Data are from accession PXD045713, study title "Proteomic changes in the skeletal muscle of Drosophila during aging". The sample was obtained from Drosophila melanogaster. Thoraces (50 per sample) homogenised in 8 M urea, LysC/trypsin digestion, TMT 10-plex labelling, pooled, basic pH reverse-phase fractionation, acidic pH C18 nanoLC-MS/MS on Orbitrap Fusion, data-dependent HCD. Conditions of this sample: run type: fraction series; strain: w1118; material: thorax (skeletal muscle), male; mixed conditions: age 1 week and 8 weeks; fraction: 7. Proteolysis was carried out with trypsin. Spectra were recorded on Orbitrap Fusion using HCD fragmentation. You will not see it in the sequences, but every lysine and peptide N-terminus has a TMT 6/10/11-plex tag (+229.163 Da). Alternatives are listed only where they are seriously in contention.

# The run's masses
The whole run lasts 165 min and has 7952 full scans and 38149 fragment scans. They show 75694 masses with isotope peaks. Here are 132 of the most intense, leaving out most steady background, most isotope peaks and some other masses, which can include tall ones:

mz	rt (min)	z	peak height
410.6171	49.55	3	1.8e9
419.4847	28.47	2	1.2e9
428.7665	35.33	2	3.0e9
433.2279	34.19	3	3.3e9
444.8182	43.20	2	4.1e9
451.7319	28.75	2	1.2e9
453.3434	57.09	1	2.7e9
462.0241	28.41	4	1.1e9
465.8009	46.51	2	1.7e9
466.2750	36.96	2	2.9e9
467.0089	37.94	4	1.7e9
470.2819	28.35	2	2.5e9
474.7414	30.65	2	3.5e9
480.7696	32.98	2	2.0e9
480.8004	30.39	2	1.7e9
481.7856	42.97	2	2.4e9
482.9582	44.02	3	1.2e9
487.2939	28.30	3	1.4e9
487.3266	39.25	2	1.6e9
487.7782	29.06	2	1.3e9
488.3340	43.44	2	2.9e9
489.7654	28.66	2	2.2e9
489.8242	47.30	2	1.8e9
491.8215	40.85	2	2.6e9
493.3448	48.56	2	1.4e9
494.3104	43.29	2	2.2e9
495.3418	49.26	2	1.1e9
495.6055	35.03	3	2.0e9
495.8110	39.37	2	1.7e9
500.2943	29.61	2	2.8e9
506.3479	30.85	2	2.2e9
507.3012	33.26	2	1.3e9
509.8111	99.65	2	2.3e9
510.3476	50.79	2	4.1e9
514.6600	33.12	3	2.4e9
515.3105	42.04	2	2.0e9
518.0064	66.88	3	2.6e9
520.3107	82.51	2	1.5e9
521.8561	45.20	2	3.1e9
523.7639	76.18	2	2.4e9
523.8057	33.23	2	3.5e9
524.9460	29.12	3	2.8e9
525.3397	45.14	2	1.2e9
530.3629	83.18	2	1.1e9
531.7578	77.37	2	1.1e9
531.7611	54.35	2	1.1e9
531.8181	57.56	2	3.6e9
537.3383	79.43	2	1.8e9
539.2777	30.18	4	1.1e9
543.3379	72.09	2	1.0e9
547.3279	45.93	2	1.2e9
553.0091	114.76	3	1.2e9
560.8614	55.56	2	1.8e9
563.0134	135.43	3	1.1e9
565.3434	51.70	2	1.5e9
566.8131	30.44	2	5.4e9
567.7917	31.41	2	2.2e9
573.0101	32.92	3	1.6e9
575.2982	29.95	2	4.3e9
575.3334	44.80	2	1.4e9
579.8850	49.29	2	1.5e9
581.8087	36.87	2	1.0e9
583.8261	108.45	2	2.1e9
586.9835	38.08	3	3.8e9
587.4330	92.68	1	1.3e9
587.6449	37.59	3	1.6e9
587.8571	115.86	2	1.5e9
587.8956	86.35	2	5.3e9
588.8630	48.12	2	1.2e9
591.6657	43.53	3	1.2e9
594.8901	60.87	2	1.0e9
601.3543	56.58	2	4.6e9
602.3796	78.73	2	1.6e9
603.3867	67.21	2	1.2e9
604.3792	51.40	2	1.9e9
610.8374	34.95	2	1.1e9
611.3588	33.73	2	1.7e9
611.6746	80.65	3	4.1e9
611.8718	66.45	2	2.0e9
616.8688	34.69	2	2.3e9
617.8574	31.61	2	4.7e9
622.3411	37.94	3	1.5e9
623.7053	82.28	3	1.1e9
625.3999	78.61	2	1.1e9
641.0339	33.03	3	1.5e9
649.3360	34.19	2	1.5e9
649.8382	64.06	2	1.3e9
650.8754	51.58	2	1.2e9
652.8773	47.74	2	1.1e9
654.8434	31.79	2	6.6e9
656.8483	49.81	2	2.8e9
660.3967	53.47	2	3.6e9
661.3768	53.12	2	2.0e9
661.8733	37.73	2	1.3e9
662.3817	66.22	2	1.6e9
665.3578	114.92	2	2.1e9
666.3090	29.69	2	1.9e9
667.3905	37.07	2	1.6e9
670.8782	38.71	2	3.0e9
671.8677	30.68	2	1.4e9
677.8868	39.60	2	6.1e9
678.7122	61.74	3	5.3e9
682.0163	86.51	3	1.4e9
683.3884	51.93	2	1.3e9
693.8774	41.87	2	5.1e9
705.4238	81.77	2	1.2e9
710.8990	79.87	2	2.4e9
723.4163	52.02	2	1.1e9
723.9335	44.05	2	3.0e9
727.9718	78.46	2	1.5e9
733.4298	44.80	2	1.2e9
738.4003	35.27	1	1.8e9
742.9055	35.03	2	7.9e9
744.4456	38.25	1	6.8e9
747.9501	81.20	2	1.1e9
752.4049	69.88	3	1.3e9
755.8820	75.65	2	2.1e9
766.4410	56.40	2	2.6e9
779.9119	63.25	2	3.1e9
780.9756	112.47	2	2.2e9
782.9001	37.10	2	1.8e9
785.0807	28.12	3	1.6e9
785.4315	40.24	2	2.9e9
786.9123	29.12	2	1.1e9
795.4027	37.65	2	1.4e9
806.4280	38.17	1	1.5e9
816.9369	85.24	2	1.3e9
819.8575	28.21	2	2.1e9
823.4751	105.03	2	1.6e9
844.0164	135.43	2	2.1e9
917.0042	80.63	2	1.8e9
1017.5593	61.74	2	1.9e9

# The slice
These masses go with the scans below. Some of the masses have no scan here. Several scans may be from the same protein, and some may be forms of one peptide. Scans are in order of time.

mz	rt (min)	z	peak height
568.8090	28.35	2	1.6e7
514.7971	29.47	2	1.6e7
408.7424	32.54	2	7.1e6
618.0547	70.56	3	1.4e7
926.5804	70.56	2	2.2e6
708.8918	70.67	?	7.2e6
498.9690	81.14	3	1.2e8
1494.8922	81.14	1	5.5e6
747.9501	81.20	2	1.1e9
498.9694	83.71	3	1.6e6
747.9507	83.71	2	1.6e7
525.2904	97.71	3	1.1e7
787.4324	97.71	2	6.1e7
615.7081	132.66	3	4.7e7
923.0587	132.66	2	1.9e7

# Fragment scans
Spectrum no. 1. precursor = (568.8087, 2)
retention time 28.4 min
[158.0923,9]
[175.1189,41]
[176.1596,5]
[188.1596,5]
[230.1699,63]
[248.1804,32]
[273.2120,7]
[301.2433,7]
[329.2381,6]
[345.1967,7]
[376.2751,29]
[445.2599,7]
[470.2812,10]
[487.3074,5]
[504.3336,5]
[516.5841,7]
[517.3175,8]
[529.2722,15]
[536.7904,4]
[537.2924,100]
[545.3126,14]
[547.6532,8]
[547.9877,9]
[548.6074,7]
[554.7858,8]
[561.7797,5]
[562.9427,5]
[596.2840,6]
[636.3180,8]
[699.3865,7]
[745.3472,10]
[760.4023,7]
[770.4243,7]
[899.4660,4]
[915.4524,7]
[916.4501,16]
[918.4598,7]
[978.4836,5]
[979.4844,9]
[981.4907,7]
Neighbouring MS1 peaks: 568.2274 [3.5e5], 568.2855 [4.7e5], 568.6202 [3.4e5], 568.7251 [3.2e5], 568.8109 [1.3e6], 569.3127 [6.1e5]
Sequence: GISSGETTR (65%)
Source protein: Uncharacterized protein, isoform D (Dmel\CG10874, M9PB06), if the peptide is right
Peak identities: cleaved tag at 230.1699, y1 at 175.1189, y1-NH3 at 158.0923, b6 at 760.4023, b3 at 487.3074

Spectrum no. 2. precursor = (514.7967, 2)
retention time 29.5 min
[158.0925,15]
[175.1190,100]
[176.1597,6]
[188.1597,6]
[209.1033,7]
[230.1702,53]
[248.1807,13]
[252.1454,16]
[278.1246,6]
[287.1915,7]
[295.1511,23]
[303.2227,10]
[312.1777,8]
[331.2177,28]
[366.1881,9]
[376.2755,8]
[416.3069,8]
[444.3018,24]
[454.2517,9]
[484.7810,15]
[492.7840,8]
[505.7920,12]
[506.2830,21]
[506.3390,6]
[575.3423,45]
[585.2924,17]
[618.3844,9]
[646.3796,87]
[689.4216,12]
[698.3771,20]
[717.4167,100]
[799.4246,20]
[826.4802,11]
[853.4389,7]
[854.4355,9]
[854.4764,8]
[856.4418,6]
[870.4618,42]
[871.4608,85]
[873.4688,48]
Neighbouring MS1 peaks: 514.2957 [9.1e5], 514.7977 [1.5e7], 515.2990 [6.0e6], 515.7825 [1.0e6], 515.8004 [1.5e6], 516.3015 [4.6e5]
Sequence: TIMAAHR (99%)
Source protein: ATP synthase subunit O, mitochondrial (ATPsynO, Q24439)
Peak identities: y1 at 175.1190, b5 at 717.4167, b4 at 646.3796, cleaved tag at 230.1702, b3 at 575.3423, b1 at 331.2177, b2 at 444.3018, y2-NH3 at 295.1511, prec-NH3++ at 506.2830, y6 at 698.3771, y5 at 585.2924, y1-NH3 at 158.0925, a5 at 689.4216, prec-H2O++ at 505.7920, a6 at 826.4802, a1 at 303.2227, y4 at 454.2517, y3-NH3 at 366.1881, a4 at 618.3844, y2 at 312.1777, b6 at 854.4764, a2 at 416.3069, AH internal at 209.1033

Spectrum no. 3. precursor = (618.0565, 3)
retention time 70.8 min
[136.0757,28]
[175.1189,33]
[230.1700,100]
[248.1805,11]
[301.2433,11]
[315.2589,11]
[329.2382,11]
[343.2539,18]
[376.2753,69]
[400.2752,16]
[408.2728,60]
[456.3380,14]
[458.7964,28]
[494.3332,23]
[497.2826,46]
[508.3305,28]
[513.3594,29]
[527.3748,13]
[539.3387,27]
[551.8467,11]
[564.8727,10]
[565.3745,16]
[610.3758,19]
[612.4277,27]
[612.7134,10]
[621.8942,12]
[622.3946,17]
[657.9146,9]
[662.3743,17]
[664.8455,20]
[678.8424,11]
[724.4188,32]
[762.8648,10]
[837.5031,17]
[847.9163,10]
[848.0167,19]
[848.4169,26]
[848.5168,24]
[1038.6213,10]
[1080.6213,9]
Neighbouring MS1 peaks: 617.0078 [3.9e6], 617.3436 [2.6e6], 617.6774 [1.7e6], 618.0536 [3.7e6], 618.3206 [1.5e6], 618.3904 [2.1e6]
Sequence: KLDTVINAYK (99%)
Source protein: ATP synthase subunit O, mitochondrial (ATPsynO, Q24439)
Peak identities: cleaved tag at 230.1700, y1 at 376.2753, b3++ at 408.2728, y4 at 724.4188, Y immonium at 136.0757, b5++ at 508.3305, b4++ at 458.7964, y2 at 539.3387, y3 at 610.3758, b7++ isotope at 622.3946, y5 at 837.5031, b7++ at 621.8942, b6++ at 564.8727

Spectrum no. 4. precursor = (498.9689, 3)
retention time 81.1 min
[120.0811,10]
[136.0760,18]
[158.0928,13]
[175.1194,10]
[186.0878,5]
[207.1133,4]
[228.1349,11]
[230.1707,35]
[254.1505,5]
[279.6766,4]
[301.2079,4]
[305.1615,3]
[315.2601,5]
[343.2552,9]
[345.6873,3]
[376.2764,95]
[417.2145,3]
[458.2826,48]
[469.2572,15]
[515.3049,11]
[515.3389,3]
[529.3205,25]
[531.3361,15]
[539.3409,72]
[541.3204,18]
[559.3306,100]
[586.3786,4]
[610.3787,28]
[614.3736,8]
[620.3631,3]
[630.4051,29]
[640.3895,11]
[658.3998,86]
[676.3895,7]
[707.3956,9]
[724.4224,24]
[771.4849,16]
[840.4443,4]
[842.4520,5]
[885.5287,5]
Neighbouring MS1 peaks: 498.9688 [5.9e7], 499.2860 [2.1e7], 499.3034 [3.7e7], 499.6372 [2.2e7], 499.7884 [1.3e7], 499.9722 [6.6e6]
Against scan 3, the neutral mass is about 357.26 Da lighter. Shared peaks include scan 3's y1, y2, y3 and y4.
Sequence: LDTVINAYK (99%)
Source protein: ATP synthase subunit O, mitochondrial (ATPsynO, Q24439)
Peak identities: b3 at 559.3306, y1 at 376.2764, b4 at 658.3998, y2 at 539.3409, b2 at 458.2826, cleaved tag at 230.1707, a4 at 630.4051, y3 at 610.3787, y4 at 724.4224, b3-H2O at 541.3204, Y immonium at 136.0760, b5 at 771.4849, a3 at 531.3361, NA-CO internal at 158.0928, b4-H2O at 640.3895, IN internal at 228.1349, b1 at 343.2552, y4-NH3 at 707.3956, NA internal at 186.0878, a1 at 315.2601, b6 at 885.5287

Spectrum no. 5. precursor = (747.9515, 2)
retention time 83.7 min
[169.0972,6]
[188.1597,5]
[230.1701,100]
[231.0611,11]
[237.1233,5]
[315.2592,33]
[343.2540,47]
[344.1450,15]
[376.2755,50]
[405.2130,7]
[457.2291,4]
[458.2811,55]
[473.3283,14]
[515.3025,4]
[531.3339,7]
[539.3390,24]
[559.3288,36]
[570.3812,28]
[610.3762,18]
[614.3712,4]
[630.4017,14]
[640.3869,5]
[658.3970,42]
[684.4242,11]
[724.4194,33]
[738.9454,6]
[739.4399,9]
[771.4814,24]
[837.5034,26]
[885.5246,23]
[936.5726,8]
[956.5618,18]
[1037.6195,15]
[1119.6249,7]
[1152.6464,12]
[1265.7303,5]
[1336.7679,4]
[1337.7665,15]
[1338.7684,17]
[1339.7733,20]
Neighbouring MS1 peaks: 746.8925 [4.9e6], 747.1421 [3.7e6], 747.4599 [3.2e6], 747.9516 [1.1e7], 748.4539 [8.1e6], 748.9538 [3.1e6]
The same neutral mass as scan 4, in a different charge state, but 3 min later. Recurring here: that scan's b3, b4, b5, b6, y1, y2, y3 and y4.
Sequence: LDTVINAYK (99%)
Source protein: ATP synthase subunit O, mitochondrial (ATPsynO, Q24439)
Peak identities: cleaved tag at 230.1701, b2 at 458.2811, y1 at 376.2755, b1 at 343.2540, b4 at 658.3970, b3 at 559.3288, y4 at 724.4194, a1 at 315.2592, y5 at 837.5034, y2 at 539.3390, b5 at 771.4814, b6 at 885.5246, y3 at 610.3762, b7 at 956.5618, y7 at 1037.6195, a4 at 630.4017, y8 at 1152.6464, prec-NH3++ at 739.4399, y6 at 936.5726, a3 at 531.3339, b8 at 1119.6249, prec-H2O++ at 738.9454, b4-H2O at 640.3869

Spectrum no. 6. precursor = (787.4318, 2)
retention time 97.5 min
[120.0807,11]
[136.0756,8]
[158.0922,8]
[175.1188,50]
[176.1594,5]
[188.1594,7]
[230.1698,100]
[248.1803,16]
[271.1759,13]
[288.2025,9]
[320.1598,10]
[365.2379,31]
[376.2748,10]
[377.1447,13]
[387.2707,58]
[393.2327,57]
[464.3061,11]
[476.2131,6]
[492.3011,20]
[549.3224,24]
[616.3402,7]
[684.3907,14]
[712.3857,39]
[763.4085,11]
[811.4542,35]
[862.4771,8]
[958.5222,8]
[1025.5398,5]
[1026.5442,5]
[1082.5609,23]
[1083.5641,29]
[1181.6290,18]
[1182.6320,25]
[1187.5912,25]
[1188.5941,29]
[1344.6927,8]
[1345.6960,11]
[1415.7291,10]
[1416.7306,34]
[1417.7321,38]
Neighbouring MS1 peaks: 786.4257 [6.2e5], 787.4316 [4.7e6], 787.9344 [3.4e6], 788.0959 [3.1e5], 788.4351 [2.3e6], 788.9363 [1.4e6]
Sequence: YVGYVFGGDVLR (99%)
Source protein: Ryanodine receptor (RyR, Q24498)
Peak identities: cleaved tag at 230.1698, y3 at 387.2707, b1 at 393.2327, y1 at 175.1188, b4 at 712.3857, b5 at 811.4542, a1 at 365.2379, y10 isotope at 1083.5641, b9 isotope at 1188.5941, b9 at 1187.5912, y11 isotope at 1182.6320, b3 at 549.3224, y10 at 1082.5609, b2 at 492.3011, y11 at 1181.6290, a4 at 684.3907, y2-NH3 at 271.1759, FGGD internal at 377.1447, y7 at 763.4085, F immonium at 120.0807, a2 at 464.3061, VGY internal at 320.1598, y2 at 288.2025, y1-NH3 at 158.0922, b6 at 958.5222, y8 at 862.4771, Y immonium at 136.0756, y6 at 616.3402, y9 isotope at 1026.5442, y9 at 1025.5398

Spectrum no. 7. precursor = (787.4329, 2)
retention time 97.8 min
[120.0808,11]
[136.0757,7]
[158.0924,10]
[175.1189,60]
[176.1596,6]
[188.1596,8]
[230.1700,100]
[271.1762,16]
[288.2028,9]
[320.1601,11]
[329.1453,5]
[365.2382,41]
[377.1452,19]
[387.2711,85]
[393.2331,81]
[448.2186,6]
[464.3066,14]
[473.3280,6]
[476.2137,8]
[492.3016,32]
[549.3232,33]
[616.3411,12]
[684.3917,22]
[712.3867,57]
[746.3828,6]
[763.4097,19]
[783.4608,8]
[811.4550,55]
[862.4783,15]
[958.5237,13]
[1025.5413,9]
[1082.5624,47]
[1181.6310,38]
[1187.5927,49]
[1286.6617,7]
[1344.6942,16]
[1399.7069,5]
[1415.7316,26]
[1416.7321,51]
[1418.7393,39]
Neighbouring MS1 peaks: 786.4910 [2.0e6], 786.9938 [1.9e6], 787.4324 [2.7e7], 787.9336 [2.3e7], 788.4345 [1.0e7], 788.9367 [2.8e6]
Same precursor as scan 6 and at about the same time. Shared peaks include that scan's y2, y3, y6, y7, y8, y9, y10 and y11.
Sequence: YVGYVFGGDVLR (99%)
Source protein: Ryanodine receptor (RyR, Q24498)
Peak identities: cleaved tag at 230.1700, y3 at 387.2711, b1 at 393.2331, y1 at 175.1189, b4 at 712.3867, b5 at 811.4550, b9 at 1187.5927, y10 at 1082.5624, a1 at 365.2382, y11 at 1181.6310, b3 at 549.3232, b2 at 492.3016, a4 at 684.3917, FGGD internal at 377.1452, y7 at 763.4097, y2-NH3 at 271.1762, y8 at 862.4783, a2 at 464.3066, b6 at 958.5237, y6 at 616.3411, F immonium at 120.0808, VGY internal at 320.1601, y1-NH3 at 158.0924, y2 at 288.2028, y9 at 1025.5413, a5 at 783.4608, Y immonium at 136.0757, b10 at 1286.6617, y7-NH3 at 746.3828, GGDV internal at 329.1453

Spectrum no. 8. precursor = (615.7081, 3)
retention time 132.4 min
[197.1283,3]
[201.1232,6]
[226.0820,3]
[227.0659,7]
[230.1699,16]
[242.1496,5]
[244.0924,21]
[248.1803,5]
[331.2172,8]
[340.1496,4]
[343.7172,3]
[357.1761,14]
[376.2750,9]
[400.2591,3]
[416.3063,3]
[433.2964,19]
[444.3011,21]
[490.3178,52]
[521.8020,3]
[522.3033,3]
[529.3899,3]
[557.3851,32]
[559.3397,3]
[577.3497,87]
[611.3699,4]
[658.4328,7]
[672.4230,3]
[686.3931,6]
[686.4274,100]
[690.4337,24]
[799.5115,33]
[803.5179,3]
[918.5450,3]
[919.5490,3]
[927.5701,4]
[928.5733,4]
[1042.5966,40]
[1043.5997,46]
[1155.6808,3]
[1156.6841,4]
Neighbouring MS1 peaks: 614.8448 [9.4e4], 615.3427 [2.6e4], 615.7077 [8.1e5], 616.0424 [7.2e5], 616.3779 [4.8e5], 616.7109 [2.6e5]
Sequence: TIIEIQDLLSGGK (99%)
Source protein: GH21490p (Dmel\CG6484, Q7K3P6)
Peak identities: b4 at 686.4274, y4 at 577.3497, y3 at 490.3178, b7 isotope at 1043.5997, b7 at 1042.5966, b5 at 799.5115, b3 at 557.3851, y5 at 690.4337, b2 at 444.3011, QD internal at 244.0924, y2 at 433.2964, cleaved tag at 230.1699, IQD internal at 357.1761, y1 at 376.2750, b1 at 331.2172, a4 at 658.4328, LS internal at 201.1232, IQ internal at 242.1496, b6 isotope at 928.5733, b6 at 927.5701, b8 isotope at 1156.6841, y5-H2O at 672.4230, a2 at 416.3063, y4-H2O at 559.3397, y7 isotope at 919.5490, b8 at 1155.6808, y6 at 803.5179, y7 at 918.5450, a3 at 529.3899

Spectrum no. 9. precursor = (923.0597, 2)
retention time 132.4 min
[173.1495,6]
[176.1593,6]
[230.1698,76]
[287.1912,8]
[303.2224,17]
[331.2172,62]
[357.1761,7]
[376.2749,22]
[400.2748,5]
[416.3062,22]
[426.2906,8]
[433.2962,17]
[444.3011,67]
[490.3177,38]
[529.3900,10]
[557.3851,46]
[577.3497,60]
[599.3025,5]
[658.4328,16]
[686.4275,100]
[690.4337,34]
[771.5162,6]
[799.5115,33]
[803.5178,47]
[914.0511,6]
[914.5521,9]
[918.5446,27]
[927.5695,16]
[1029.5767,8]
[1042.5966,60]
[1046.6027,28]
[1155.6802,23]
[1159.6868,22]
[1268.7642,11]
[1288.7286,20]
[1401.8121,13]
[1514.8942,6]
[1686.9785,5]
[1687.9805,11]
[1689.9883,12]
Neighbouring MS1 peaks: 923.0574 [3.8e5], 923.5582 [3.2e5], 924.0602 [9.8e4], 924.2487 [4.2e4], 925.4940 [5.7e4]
Same neutral mass as scan 8, at another charge and at about the same time. Shared peaks include scan 8's b8, y1, y2, y3, y4, y5, y6 and y7.
Sequence: TIIEIQDLLSGGK (99%)
Source protein: GH21490p (Dmel\CG6484, Q7K3P6)
Peak identities: b4 at 686.4275, cleaved tag at 230.1698, b2 at 444.3011, b1 at 331.2172, b7 at 1042.5966, y4 at 577.3497, y6 at 803.5178, b3 at 557.3851, y3 at 490.3177, y5 at 690.4337, b5 at 799.5115, y8 at 1046.6027, y7 at 918.5446, b8 at 1155.6802, y9 at 1159.6868, y1 at 376.2749, a2 at 416.3062, y10 at 1288.7286, y2 at 433.2962, a1 at 303.2224, b6 at 927.5695, a4 at 658.4328, y11 at 1401.8121, b9 at 1268.7642, a3 at 529.3900, prec-NH3++ at 914.5521, y8-NH3 at 1029.5767, b2-H2O at 426.2906, IQD internal at 357.1761, y12 at 1514.8942, a5 at 771.5162, prec-H2O++ at 914.0511

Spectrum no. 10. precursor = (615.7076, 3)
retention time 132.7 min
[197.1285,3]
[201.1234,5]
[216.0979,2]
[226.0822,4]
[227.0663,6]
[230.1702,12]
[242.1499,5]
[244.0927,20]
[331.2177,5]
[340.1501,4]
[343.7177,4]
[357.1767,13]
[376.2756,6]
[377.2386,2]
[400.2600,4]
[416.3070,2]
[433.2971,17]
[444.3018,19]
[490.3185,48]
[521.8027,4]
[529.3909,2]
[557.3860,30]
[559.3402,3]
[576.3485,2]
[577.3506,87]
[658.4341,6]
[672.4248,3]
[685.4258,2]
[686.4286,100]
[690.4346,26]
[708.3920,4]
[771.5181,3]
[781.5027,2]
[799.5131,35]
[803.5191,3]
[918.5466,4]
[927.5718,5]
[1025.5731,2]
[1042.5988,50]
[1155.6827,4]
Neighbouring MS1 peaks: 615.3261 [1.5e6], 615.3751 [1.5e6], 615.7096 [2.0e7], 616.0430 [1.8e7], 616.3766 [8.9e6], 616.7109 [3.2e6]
The same precursor as scan 8 and at about the same time. The peaks in common include that scan's b8, y1, y2, y3, y4, y5, y6 and y7.
Sequence: TIIEIQDLLSGGK (99%)
Source protein: GH21490p (Dmel\CG6484, Q7K3P6)
Peak identities: b4 at 686.4286, y4 at 577.3506, b7 at 1042.5988, y3 at 490.3185, b5 at 799.5131, b3 at 557.3860, y5 at 690.4346, QD internal at 244.0927, b2 at 444.3018, y2 at 433.2971, IQD internal at 357.1767, cleaved tag at 230.1702, y1 at 376.2756, a4 at 658.4341, b6 at 927.5718, LS internal at 201.1234, b1 at 331.2177, IQ internal at 242.1499, b8 at 1155.6827, y7 at 918.5466, y5-H2O at 672.4248, a5 at 771.5181, y4-H2O at 559.3402, y6 at 803.5191, b5-H2O at 781.5027, a3 at 529.3909, a2 at 416.3070, b7-NH3 at 1025.5731, QD-CO internal at 216.0979

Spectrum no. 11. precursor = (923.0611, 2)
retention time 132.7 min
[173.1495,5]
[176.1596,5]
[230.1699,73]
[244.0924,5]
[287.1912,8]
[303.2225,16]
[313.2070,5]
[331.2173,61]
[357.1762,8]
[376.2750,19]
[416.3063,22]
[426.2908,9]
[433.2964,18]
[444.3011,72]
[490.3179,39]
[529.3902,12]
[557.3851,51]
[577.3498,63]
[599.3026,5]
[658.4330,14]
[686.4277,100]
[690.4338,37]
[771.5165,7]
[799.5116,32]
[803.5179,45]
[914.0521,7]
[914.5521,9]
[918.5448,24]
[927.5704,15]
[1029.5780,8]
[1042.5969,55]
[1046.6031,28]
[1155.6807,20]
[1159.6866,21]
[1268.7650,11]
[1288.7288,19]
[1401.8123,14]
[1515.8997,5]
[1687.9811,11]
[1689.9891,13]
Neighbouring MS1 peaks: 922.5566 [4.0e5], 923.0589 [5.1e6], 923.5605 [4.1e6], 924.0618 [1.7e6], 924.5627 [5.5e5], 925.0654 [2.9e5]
Same precursor as scan 9 and at about the same time. The peaks in common include that scan's y4, y5, y6, y7, y8, y9, y10 and y11.
Sequence: TIIEIQDLLSGGK (99%)
Source protein: GH21490p (Dmel\CG6484, Q7K3P6)
Peak identities: b4 at 686.4277, cleaved tag at 230.1699, b2 at 444.3011, y4 at 577.3498, b1 at 331.2173, b7 at 1042.5969, b3 at 557.3851, y6 at 803.5179, y3 at 490.3179, y5 at 690.4338, b5 at 799.5116, y8 at 1046.6031, y7 at 918.5448, a2 at 416.3063, y9 at 1159.6866, b8 at 1155.6807, y10 at 1288.7288, y1 at 376.2750, y2 at 433.2964, a1 at 303.2225, b6 at 927.5704, a4 at 658.4330, y11 at 1401.8123, a3 at 529.3902, b9 at 1268.7650, prec-NH3++ at 914.5521, b2-H2O at 426.2908, IQD internal at 357.1762, y8-NH3 at 1029.5780, a5 at 771.5165, prec-H2O++ at 914.0521, QD internal at 244.0924

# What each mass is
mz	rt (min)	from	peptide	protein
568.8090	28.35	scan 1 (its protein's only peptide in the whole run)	GISSGETTR (uncertain)	Uncharacterized protein, isoform D (M9PB06), if the peptide is right (rests on one peptide)
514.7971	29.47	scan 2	TIMAAHR	ATPsynO
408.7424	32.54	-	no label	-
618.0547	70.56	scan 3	KLDTVINAYK	ATPsynO
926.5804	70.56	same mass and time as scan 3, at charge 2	KLDTVINAYK	ATPsynO
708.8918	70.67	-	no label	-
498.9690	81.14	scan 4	LDTVINAYK	ATPsynO
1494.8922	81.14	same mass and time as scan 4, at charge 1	LDTVINAYK	ATPsynO
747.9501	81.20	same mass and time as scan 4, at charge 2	LDTVINAYK	ATPsynO
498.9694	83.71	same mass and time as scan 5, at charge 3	LDTVINAYK	ATPsynO
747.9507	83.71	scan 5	LDTVINAYK	ATPsynO
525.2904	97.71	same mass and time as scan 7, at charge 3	YVGYVFGGDVLR	RyR
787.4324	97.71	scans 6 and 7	YVGYVFGGDVLR	RyR
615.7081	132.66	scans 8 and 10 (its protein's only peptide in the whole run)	TIIEIQDLLSGGK	GH21490p (Q7K3P6) (rests on one peptide)
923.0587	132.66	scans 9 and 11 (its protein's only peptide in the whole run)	TIIEIQDLLSGGK	GH21490p (Q7K3P6) (rests on one peptide)

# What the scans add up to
- Scans 2, 3, 4 and 5: 3 peptides of ATP synthase subunit O, mitochondrial (ATPsynO, Q24439). These scans cover residues 116-132 of its 209 residues.